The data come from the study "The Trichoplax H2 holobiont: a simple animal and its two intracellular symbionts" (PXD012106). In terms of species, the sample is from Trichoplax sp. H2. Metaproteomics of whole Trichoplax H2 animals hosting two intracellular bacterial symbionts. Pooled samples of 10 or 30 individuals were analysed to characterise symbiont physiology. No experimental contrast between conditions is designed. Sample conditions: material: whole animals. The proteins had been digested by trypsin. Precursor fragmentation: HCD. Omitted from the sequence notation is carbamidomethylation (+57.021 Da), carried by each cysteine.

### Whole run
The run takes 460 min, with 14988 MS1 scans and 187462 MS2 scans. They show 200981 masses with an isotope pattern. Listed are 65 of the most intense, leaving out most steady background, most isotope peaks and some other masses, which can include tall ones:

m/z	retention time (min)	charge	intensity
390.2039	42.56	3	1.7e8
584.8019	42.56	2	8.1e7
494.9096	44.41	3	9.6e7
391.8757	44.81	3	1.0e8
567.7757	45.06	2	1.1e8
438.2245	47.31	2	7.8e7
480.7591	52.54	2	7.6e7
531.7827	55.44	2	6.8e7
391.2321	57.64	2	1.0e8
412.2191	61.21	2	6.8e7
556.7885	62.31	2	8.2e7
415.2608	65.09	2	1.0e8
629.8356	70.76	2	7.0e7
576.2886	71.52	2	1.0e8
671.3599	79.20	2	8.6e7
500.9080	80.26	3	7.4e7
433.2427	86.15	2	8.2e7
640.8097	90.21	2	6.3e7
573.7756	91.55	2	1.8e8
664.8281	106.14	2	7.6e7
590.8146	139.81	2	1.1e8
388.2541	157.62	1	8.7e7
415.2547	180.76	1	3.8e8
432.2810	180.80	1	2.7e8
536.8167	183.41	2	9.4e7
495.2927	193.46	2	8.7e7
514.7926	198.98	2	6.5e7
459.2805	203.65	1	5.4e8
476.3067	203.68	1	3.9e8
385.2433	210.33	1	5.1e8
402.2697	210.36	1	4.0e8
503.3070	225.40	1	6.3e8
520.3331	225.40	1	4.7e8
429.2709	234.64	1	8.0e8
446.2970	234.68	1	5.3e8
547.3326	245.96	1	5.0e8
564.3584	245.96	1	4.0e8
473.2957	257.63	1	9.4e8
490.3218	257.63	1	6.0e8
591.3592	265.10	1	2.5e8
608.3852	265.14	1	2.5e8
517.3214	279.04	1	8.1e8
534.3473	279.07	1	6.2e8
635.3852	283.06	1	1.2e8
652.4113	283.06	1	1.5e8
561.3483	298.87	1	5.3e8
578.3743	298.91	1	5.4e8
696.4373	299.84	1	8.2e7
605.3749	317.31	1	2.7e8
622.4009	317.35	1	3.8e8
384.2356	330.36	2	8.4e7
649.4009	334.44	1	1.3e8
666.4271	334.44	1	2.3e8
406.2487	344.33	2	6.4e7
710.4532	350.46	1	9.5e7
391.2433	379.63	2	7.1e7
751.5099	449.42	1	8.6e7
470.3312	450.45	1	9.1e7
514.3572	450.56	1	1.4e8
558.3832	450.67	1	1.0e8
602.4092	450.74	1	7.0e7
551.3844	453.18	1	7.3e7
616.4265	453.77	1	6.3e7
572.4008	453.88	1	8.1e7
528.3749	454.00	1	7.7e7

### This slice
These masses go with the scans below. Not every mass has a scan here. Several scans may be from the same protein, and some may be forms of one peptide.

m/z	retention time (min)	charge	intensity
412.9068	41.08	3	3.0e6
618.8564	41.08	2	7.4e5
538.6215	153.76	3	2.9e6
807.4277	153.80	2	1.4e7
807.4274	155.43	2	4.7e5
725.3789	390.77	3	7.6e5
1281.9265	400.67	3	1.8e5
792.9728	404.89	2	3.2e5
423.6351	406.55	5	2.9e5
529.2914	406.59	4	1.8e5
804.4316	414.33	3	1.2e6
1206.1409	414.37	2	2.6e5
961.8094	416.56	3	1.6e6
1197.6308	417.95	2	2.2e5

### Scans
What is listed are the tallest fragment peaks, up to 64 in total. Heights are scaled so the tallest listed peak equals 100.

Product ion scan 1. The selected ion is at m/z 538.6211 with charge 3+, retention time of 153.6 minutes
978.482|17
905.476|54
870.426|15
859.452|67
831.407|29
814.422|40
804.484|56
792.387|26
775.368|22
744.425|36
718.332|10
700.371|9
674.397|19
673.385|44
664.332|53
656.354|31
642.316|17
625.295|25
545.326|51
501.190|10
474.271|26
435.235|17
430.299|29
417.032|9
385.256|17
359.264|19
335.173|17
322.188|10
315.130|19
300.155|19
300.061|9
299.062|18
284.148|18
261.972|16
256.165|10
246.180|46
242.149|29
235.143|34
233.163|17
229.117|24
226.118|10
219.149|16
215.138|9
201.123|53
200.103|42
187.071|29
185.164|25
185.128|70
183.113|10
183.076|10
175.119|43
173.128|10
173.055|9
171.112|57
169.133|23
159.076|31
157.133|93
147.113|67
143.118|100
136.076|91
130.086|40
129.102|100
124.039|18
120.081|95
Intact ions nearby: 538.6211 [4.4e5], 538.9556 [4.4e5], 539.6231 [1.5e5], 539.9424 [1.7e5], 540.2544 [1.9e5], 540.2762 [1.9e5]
Peak identities: {"y1 +K": 147.113, "y2 +V": 246.180, "y3 +I": 359.264, "y4 +A": 430.299, "y5 +D": 545.326, "y6 +Q": 673.385, "y7 +A": 744.425, "y8 +D": 859.452, "b2 +AL": 185.128, "b3 +A": 256.165, "b7": 642.316, "b9 +LD": 870.426, "y1-H2O": 129.102, "y1-NH3": 130.086, "y6-NH3": 656.354, "b7-NH3": 625.295, "a2": 157.133, "int. LDA": 300.155, "int. DAQ": 315.130}
Interpretation: ALAQNSGLDAQDAIVK
Confidence: 99%

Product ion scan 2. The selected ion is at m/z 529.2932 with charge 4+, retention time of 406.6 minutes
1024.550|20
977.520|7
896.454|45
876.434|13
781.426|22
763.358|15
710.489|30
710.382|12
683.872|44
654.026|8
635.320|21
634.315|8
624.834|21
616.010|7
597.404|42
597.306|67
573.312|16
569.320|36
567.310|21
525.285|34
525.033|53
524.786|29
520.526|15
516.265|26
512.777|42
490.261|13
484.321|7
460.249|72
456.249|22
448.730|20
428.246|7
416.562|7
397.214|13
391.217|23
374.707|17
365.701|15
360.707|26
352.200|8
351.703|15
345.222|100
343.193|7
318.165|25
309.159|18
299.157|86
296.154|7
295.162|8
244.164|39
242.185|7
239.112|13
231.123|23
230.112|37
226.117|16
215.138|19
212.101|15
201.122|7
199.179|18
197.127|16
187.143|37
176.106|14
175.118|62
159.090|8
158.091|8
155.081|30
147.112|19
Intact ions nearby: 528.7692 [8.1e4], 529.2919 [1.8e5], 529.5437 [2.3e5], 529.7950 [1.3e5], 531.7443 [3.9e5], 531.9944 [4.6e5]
Peak identities: {"y1 +R": 175.118, "y3 +GL": 345.222, "y4 +D": 460.249, "y5 +H": 597.306, "y5++": 299.157, "y7 +AI": 781.426, "y7++": 391.217, "y8 +D": 896.454, "y8++": 448.730, "y9 +K": 1024.550, "y9++": 512.777, "y10++ +I": 569.320, "y12++ +TQ": 683.872, "y12+++": 456.249, "y15+++ +HTI": 573.312, "y16+++ +K": 616.010, "y17+++ +N": 654.026, "b2 +GP": 155.081, "b4 +NK": 397.214, "b6 +HT": 635.320, "b6++": 318.165, "b7++ +I": 374.707, "y1-NH3": 158.091, "y11-NH3++": 624.834, "b5-H2O": 516.265, "b6-H2O++": 309.159, "b7-H2O++": 365.701, "prec-H2O++++": 524.786, "prec-NH3++++": 525.033, "int. TI-CO": 187.143, "int. TI-H2O": 197.127, "int. PN": 212.101, "int. TI": 215.138, "int. TQ": 230.112, "int. HT": 239.112, "int. IK": 242.185, "int. ITQ": 343.193, "int. IKDA": 428.246, "prec-NH3++++ isotope": 525.285}
Interpretation: GPNKHTITQIKDAIHDGLR
Confidence: 99%

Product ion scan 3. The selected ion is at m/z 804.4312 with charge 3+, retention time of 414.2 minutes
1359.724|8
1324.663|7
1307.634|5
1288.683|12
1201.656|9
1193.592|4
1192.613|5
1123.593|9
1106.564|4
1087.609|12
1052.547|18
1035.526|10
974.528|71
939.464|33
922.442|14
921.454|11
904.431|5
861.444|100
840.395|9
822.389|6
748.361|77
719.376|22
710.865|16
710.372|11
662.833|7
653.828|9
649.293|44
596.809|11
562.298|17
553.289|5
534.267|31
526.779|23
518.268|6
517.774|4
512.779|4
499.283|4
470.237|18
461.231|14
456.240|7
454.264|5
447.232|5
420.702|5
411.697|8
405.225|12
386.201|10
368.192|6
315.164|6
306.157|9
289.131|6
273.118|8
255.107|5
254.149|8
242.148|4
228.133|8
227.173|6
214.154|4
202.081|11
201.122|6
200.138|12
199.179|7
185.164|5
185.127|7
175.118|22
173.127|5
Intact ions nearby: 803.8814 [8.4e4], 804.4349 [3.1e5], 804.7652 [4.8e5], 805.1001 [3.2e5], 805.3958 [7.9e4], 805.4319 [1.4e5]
Peak identities: {"y1 +R": 175.118, "y2 +M": 306.157, "y3 +V": 405.225, "y4 +E": 534.267, "y5 +D": 649.293, "y6 +V": 748.361, "y7 +L": 861.444, "y8 +L": 974.528, "y9 +L": 1087.609, "y10 +N": 1201.656, "y11 +S": 1288.683, "y12 +A": 1359.724, "b2 +QL": 242.148, "b7": 840.395, "b7++": 420.702, "b8 +V": 939.464, "b8++": 470.237, "b9 +I": 1052.547, "b9++": 526.779, "b10 +A": 1123.593, "b10++": 562.298, "b12 +SN": 1324.663, "b12++": 662.833, "b13++ +L": 719.376, "y2-NH3": 289.131, "b7-H2O": 822.389, "b7-H2O++": 411.697, "b8-H2O": 921.454, "b8-NH3": 922.442, "b8-H2O++": 461.231, "b9-NH3": 1035.526, "b9-H2O++": 517.774, "b9-NH3++": 518.268, "b10-NH3": 1106.564, "b10-H2O++": 553.289, "b11-H2O": 1192.613, "b11-NH3": 1193.592, "b11-H2O++": 596.809, "b12-NH3": 1307.634, "b12-H2O++": 653.828, "b13-H2O++": 710.372, "b13-NH3++": 710.865, "a2": 214.154, "int. TV-CO": 173.127, "int. IA": 185.127, "int. LL-CO": 199.179, "int. NL-CO": 200.138, "int. TV": 201.122, "int. SN": 202.081, "int. LL": 227.173, "int. NL": 228.133, "int. ASN-H2O": 255.107, "int. ASN": 273.118, "int. SNL": 315.164, "int. IASN": 386.201}
Interpretation: QLLHSCTVIASNLLLVDEVMR
Confidence: 99%

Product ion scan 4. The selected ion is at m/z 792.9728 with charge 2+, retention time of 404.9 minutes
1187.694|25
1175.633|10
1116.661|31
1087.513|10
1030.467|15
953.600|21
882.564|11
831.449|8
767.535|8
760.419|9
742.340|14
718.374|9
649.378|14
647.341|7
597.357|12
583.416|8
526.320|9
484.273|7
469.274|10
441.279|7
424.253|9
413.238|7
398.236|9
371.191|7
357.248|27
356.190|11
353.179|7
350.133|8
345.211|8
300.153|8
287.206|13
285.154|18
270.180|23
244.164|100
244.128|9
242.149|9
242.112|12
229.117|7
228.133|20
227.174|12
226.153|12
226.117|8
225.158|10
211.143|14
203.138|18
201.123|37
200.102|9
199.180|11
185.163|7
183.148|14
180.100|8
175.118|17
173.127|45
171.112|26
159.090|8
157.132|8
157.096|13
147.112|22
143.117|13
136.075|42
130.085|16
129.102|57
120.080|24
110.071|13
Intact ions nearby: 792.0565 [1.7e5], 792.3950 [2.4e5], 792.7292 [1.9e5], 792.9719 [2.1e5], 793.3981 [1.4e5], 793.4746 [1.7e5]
Peak identities: {"y1 +K": 147.112, "y2 +P": 244.164, "y3 +I": 357.248, "y5 +LI": 583.416, "y7 +AL": 767.535, "y8 +D": 882.564, "y9 +A": 953.600, "y10 +Y": 1116.661, "y11 +A": 1187.694, "b2 +LG": 171.112, "b3 +V": 270.180, "b4 +Q": 398.236, "b5 +A": 469.274, "y1-H2O": 129.102, "y1-NH3": 130.085, "y2-H2O": 226.153, "y12-H2O++": 649.378, "a2": 143.117, "a5": 441.279, "int. GVQ": 285.154, "int. DAL": 300.153, "int. YAD": 350.133, "int. GVQA": 356.190, "int. ADAL": 371.191, "int. DALL": 413.238, "imm(Y)": 136.075}
Interpretation: LGVQAYADALLIIPK
Confidence: 99%

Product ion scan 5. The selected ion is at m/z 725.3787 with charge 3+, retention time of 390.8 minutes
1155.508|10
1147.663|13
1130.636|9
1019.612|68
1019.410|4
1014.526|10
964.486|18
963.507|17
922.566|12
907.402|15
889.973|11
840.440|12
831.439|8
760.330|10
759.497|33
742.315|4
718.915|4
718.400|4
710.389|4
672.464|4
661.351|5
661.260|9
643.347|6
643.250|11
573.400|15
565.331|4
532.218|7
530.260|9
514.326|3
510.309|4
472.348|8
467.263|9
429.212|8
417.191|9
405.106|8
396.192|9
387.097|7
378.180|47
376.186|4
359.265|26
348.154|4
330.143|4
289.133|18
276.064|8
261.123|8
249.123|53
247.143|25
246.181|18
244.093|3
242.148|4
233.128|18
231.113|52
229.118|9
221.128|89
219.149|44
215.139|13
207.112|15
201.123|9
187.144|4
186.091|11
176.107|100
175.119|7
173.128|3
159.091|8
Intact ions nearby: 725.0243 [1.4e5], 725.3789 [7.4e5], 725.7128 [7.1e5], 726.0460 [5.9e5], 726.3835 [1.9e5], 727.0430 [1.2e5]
Peak identities: {"y2 +VK": 246.181, "y3 +L": 359.265, "y4 +I": 472.348, "y5 +T": 573.400, "y6 +V": 672.464, "y7 +S": 759.497, "y8 +Y": 922.566, "y9 +P": 1019.612, "y9++": 510.309, "y10 +Q": 1147.663, "y12++ +CK": 718.400, "y14++ +ED": 840.440, "y15++ +V": 889.973, "y16++ +F": 963.507, "b2 +FT": 249.123, "b3 +F": 396.192, "b9": 1155.508, "y10-NH3": 1130.636, "y10-H2O++": 565.331, "y14-H2O++": 831.439, "b2-H2O": 231.113, "b3-H2O": 378.180, "a2": 221.128, "int. VT-CO": 173.128, "int. TI-CO": 187.144, "int. VT": 201.123, "int. TI": 215.139, "int. FV-CO": 219.149, "int. VE": 229.118, "int. PY-CO": 233.128, "int. FV": 247.143, "int. PY": 261.123, "int. DC": 276.064, "int. CK": 289.133, "int. PYS-H2O": 330.143, "int. PYS": 348.154, "int. FVE": 376.186, "int. EDC-H2O": 387.097, "int. EDC": 405.106, "int. CKQ": 417.191, "int. DCKQ": 532.218, "int. PYSVTI": 661.351}
Interpretation: FTFVEDCKQPYSVTILVK
Confidence: 99%

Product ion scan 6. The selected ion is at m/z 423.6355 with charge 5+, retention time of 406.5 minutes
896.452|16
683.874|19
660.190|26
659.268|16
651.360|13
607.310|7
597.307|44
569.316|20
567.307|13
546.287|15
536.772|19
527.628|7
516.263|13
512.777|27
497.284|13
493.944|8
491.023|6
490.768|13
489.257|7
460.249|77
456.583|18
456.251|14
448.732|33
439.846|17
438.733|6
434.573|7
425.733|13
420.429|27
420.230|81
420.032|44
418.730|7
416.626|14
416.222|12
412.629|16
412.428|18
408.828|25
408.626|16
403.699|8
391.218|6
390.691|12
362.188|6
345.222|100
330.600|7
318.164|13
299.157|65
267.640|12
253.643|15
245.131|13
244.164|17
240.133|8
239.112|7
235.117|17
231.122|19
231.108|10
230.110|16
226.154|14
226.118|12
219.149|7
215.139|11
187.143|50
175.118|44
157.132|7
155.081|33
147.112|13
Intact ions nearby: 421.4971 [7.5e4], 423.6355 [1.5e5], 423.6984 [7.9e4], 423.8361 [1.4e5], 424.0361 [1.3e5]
Same neutral mass as scan 2, in a different charge state and at about the same time. Shared peaks include that scan's y5++, y7++, y8, y8++, y9++, y10++, y12++ and y12+++.
Peak identities: {"y1 +R": 175.118, "y3 +GL": 345.222, "y4 +D": 460.249, "y5 +H": 597.307, "y5++": 299.157, "y7++ +AI": 391.218, "y8 +D": 896.452, "y8++": 448.732, "y9++ +K": 512.777, "y10++ +I": 569.316, "y12++ +TQ": 683.874, "y12+++": 456.251, "y13+++ +I": 493.944, "y14+++ +T": 527.628, "b2 +GP": 155.081, "b5++ +NKH": 267.640, "b6++ +T": 318.164, "b9++ +ITQ": 489.257, "b5-H2O": 516.263, "b8-H2O++": 416.222, "prec-H2O^5": 420.032, "prec-NH3^5": 420.230, "int. TI-CO": 187.143, "int. TI": 215.139, "int. TQ": 230.110, "int. HT": 239.112, "prec-NH3^5 isotope": 420.429, "y12+++ isotope": 456.583}
Interpretation: GPNKHTITQIKDAIHDGLR
Confidence: 99%

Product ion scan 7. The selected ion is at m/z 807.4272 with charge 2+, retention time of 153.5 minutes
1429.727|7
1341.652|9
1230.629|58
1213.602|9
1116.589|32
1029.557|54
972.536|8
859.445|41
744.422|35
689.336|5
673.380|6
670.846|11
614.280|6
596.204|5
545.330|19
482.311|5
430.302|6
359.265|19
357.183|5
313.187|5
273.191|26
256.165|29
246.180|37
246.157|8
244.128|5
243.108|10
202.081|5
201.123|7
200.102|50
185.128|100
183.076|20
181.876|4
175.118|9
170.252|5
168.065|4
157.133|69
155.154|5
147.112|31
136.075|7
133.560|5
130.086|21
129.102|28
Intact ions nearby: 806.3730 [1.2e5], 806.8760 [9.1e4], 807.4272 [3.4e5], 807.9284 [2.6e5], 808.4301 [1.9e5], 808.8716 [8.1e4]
Same neutral mass as scan 1, at another charge and at about the same time. Shared peaks include that scan's y1, y2, y3, y4, y5, y6, y7 and y8.
Peak identities: {"y1 +K": 147.112, "y2 +V": 246.180, "y3 +I": 359.265, "y4 +A": 430.302, "y5 +D": 545.330, "y6 +Q": 673.380, "y7 +A": 744.422, "y8 +D": 859.445, "y9 +L": 972.536, "y10 +G": 1029.557, "y11 +S": 1116.589, "y12 +N": 1230.629, "y14 +AQ": 1429.727, "b2 +AL": 185.128, "b3 +A": 256.165, "y1-H2O": 129.102, "y1-NH3": 130.086, "y12-NH3": 1213.602, "y13-NH3": 1341.652, "y13-H2O++": 670.846, "a2": 157.133, "int. AQ": 200.102, "int. NS": 202.081, "int. QN": 243.108, "int. LAQ": 313.187}
Interpretation: ALAQNSGLDAQDAIVK
Confidence: 99%

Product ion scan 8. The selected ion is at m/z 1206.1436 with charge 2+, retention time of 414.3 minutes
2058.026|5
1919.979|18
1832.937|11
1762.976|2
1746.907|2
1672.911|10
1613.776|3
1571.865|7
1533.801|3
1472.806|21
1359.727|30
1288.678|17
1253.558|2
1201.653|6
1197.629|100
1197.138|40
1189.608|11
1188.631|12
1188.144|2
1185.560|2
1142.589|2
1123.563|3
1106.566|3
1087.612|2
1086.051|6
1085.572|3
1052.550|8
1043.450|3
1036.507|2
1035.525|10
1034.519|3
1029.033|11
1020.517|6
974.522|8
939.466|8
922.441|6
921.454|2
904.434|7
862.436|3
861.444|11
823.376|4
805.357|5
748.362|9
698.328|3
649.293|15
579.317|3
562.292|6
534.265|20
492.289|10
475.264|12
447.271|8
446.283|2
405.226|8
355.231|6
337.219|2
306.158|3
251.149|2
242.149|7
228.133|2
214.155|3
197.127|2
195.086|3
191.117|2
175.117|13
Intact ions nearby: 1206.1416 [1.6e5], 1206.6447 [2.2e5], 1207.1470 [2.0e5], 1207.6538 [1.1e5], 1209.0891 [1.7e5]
The same neutral mass as scan 3, at another charge and at about the same time. Shared peaks include scan 3's y5, y6, y7, y8, y9, y10, y11 and y12.
Peak identities: {"y1 +R": 175.117, "y2 +M": 306.158, "y3 +V": 405.226, "y4 +E": 534.265, "y5 +D": 649.293, "y6 +V": 748.362, "y7 +L": 861.444, "y8 +L": 974.522, "y9 +L": 1087.612, "y10 +N": 1201.653, "y11 +S": 1288.678, "y12 +A": 1359.727, "y13 +I": 1472.806, "y14 +V": 1571.865, "y15 +T": 1672.911, "y16 +C": 1832.937, "y17 +S": 1919.979, "y18++ +H": 1029.033, "y19++ +L": 1085.572, "b2 +QL": 242.149, "b3 +L": 355.231, "b4 +H": 492.289, "b5 +S": 579.317, "b8 +CTV": 939.466, "b9 +I": 1052.550, "b10++ +A": 562.292, "b16": 1762.976, "y18-NH3++": 1020.517, "b3-H2O": 337.219, "b4-NH3": 475.264, "b7-NH3": 823.376, "b8-H2O": 921.454, "b8-NH3": 922.441, "b9-NH3": 1035.525, "b10-NH3": 1106.566, "b14-NH3": 1533.801, "a2": 214.155, "prec-H2O++": 1197.138, "prec-NH3++": 1197.629, "int. NL": 228.133, "int. LH": 251.149}
Interpretation: QLLHSCTVIASNLLLVDEVMR
Confidence: 99%

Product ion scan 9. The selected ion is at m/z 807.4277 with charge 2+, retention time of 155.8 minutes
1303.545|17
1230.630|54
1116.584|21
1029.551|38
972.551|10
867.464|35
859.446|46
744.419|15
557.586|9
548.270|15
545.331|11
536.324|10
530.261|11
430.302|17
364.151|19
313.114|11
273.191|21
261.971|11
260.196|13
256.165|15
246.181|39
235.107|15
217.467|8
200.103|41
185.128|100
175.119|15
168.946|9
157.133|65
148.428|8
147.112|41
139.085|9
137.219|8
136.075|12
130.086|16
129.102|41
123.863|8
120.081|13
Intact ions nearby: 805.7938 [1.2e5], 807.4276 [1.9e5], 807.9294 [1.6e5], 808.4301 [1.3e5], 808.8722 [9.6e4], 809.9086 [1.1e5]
The same neutral mass as scan 1, at another charge, but 2 min later. Recurring here: that scan's b2, b3, y1, y2, y4, y5, y7 and y8.
Peak identities: {"y1 +K": 147.112, "y2 +V": 246.181, "y4 +AI": 430.302, "y5 +D": 545.331, "y7 +AQ": 744.419, "y8 +D": 859.446, "y10 +GL": 1029.551, "y11 +S": 1116.584, "y12 +N": 1230.630, "b2 +AL": 185.128, "b3 +A": 256.165, "y1-H2O": 129.102, "y1-NH3": 130.086, "a2": 157.133, "int. AQ": 200.103}
Interpretation: ALAQNSGLDAQDAIVK
Confidence: 99%

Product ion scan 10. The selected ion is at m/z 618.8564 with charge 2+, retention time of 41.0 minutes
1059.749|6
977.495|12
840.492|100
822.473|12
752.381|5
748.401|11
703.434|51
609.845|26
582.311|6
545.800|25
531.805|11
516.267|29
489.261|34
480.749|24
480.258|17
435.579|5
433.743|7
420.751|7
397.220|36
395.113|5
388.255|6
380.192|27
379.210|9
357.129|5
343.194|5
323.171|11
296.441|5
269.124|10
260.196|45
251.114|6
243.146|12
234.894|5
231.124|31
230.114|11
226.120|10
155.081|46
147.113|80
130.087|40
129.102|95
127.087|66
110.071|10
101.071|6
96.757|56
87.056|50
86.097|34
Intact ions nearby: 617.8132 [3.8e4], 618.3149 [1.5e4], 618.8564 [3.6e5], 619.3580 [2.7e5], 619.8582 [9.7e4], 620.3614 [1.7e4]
Peak identities: {"y1 +K": 147.113, "y2 +I": 260.196, "y3 +Q": 388.255, "y6 +TIT": 703.434, "y7 +H": 840.492, "y7++": 420.751, "b2 +GP": 155.081, "b3 +N": 269.124, "b4 +K": 397.220, "b7 +HTI": 748.401, "b9++ +TQ": 489.261, "b10++ +I": 545.800, "y1-H2O": 129.102, "y1-NH3": 130.087, "b3-H2O": 251.114, "b4-H2O": 379.210, "b4-NH3": 380.192, "b5-H2O": 516.267, "b9-H2O++": 480.258, "b9-NH3++": 480.749, "a2": 127.087, "prec-H2O++": 609.845, "int. TQ": 230.114, "int. NK": 243.146, "int. ITQ": 343.194, "imm(L/I)": 86.097, "imm(N)": 87.056, "imm(Q)": 101.071, "imm(H)": 110.071}
Interpretation: GPNKHTITQIK
Confidence: 99%

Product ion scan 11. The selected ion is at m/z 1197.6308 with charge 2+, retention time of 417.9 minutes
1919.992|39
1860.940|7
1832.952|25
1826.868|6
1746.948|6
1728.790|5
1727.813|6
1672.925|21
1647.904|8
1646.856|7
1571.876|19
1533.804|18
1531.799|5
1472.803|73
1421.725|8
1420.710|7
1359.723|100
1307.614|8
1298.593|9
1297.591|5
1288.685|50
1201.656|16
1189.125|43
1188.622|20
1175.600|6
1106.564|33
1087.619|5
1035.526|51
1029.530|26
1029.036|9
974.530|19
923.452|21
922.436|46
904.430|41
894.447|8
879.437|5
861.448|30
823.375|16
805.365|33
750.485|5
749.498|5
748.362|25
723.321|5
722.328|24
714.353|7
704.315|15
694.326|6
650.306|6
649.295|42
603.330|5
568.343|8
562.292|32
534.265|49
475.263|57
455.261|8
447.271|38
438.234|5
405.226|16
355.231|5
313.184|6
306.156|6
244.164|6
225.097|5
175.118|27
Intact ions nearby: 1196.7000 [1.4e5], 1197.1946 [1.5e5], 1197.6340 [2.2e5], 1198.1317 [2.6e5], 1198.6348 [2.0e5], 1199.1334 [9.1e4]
Relative to scan 3, this peptide measures about 17.02 Da lighter. The peaks in common include that scan's y5, y6, y7, y8, y9, y10, y11 and y12. Moved by the same mass: scan 3's b7 to 823.375, b8 to 922.436, b9 to 1035.526, b10 to 1106.564.
Peak identities: {"y1 +R": 175.118, "y2 +M": 306.156, "y3 +V": 405.226, "y4 +E": 534.265, "y5 +D": 649.295, "y6 +V": 748.362, "y7 +L": 861.448, "y8 +L": 974.530, "y9 +L": 1087.619, "y10 +N": 1201.656, "y11 +S": 1288.685, "y12 +A": 1359.723, "y13 +I": 1472.803, "y14 +V": 1571.876, "y15 +T": 1672.925, "y16 +C": 1832.952, "y17 +S": 1919.992, "y18++ +H": 1029.036, "b4": 475.263, "b5 +S": 562.292, "b6 +C": 722.328, "b7 +T": 823.375, "b8 +V": 922.436, "b9 +I": 1035.526, "b10 +A": 1106.564, "b13 +SNL": 1420.710, "b14 +L": 1533.804, "b6-H2O": 704.315, "b7-H2O": 805.365, "b8-H2O": 904.430, "a4": 447.271, "a6": 694.326, "a8": 894.447, "prec-H2O++": 1188.622, "prec-NH3++": 1189.125, "int. HS": 225.097, "b13 isotope": 1421.725}
Interpretation: [Gln->pyro-Glu]-QLLHSCTVIASNLLLVDEVMR
Confidence: 99%

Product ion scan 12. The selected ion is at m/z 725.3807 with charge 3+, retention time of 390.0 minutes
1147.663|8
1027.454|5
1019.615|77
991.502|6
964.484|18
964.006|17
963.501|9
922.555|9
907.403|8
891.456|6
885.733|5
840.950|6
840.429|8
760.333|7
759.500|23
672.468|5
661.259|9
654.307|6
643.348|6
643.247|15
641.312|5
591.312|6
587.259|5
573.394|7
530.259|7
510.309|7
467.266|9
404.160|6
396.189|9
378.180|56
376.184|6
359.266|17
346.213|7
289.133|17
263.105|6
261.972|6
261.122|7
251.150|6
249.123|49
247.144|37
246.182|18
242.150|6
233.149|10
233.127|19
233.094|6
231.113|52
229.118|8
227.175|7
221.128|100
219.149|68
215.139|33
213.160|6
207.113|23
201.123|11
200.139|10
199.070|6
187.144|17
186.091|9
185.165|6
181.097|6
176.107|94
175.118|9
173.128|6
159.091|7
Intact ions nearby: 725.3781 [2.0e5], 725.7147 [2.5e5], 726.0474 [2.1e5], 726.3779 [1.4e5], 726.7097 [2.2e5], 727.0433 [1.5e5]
The same precursor as scan 5. Recurring here: that scan's y6, y7, y8, y9, y9++, y10, y14++ and y16++.
Peak identities: {"y2 +VK": 246.182, "y3 +L": 359.266, "y5 +TI": 573.394, "y6 +V": 672.468, "y7 +S": 759.500, "y8 +Y": 922.555, "y9 +P": 1019.615, "y9++": 510.309, "y10 +Q": 1147.663, "y14++": 840.429, "y16++ +FV": 963.501, "b2 +FT": 249.123, "b3 +F": 396.189, "b8": 1027.454, "b2-H2O": 231.113, "b3-H2O": 378.180, "a2": 221.128, "int. VT-CO": 173.128, "int. LV-CO": 185.165, "int. TI-CO": 187.144, "int. VT": 201.123, "int. LV": 213.160, "int. TI": 215.139, "int. FV-CO": 219.149, "int. IL": 227.175, "int. VE": 229.118, "int. PY-CO": 233.127, "int. FV": 247.144, "int. PY": 261.122, "int. CK": 289.133, "int. FVE": 376.184, "int. DCK": 404.160, "y16++ isotope": 964.006}
Interpretation: FTFVEDCKQPYSVTILVK
Confidence: 99%

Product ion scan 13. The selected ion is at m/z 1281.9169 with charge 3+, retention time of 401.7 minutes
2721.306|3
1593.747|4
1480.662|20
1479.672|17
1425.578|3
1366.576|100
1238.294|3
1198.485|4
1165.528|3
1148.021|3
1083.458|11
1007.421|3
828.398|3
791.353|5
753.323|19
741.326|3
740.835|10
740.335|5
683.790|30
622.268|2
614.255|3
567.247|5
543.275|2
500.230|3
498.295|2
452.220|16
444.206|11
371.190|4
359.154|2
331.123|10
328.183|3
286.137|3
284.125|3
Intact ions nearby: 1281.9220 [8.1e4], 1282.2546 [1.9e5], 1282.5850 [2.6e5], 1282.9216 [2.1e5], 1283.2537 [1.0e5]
Peak identities: {"y3 +NYR": 452.220, "y4 +D": 567.247, "y4++": 284.125, "y5 +W": 753.323, "y8 +CGI": 1083.458, "y9 +D": 1198.485, "y11 +PA": 1366.576, "y11++": 683.790, "y12 +I": 1479.672, "y12++": 740.335, "b3 +LQE": 371.190, "b4 +E": 500.230, "b6 +YQ": 791.353, "b8 +TN[Deamidated]": 1007.421, "int. GLD": 286.137, "int. DLV": 328.183, "int. SGDA": 331.123, "int. VSGD": 359.154, "int. PADCGI": 614.255}
Interpretation: LQEEYQTN[Deamidated]GTCVGLDLVSGDAIIPADCGIWDNYR
Confidence: 90%

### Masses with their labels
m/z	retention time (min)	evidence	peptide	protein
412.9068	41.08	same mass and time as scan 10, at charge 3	GPNKHTITQIK	T-complex protein 1 subunit zeta (B3SAN6)
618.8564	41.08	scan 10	GPNKHTITQIK	T-complex protein 1 subunit zeta (B3SAN6)
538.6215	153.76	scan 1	ALAQNSGLDAQDAIVK	T-complex protein 1 subunit zeta (B3SAN6)
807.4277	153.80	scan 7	ALAQNSGLDAQDAIVK	T-complex protein 1 subunit zeta (B3SAN6)
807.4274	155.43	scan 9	ALAQNSGLDAQDAIVK	T-complex protein 1 subunit zeta (B3SAN6)
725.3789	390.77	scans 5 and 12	FTFVEDCKQPYSVTILVK	T-complex protein 1 subunit zeta (B3SAN6)
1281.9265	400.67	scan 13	LQEEYQTN[Deamidated]GTCVGLDLVSGDAIIPADCGIWDNYR	T-complex protein 1 subunit zeta (B3SAN6)
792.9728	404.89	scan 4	LGVQAYADALLIIPK	T-complex protein 1 subunit zeta (B3SAN6)
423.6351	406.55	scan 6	GPNKHTITQIKDAIHDGLR	T-complex protein 1 subunit zeta (B3SAN6)
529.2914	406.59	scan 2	GPNKHTITQIKDAIHDGLR	T-complex protein 1 subunit zeta (B3SAN6)
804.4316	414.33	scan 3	QLLHSCTVIASNLLLVDEVMR	T-complex protein 1 subunit zeta (B3SAN6)
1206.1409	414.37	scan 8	QLLHSCTVIASNLLLVDEVMR	T-complex protein 1 subunit zeta (B3SAN6)
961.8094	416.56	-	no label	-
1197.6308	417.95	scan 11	[Gln->pyro-Glu]-QLLHSCTVIASNLLLVDEVMR	T-complex protein 1 subunit zeta (B3SAN6)

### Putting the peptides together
- Scans 1, 2, 3, 4, 5, 6, 7, 8, 9, 10, 11, 12 and 13: 7 peptides of T-complex protein 1 subunit zeta (TRIADDRAFT_38421, B3SAN6, Trichoplax adhaerens). These scans cover residues 360-396, 435-499 and 503-523 of its 531 residues.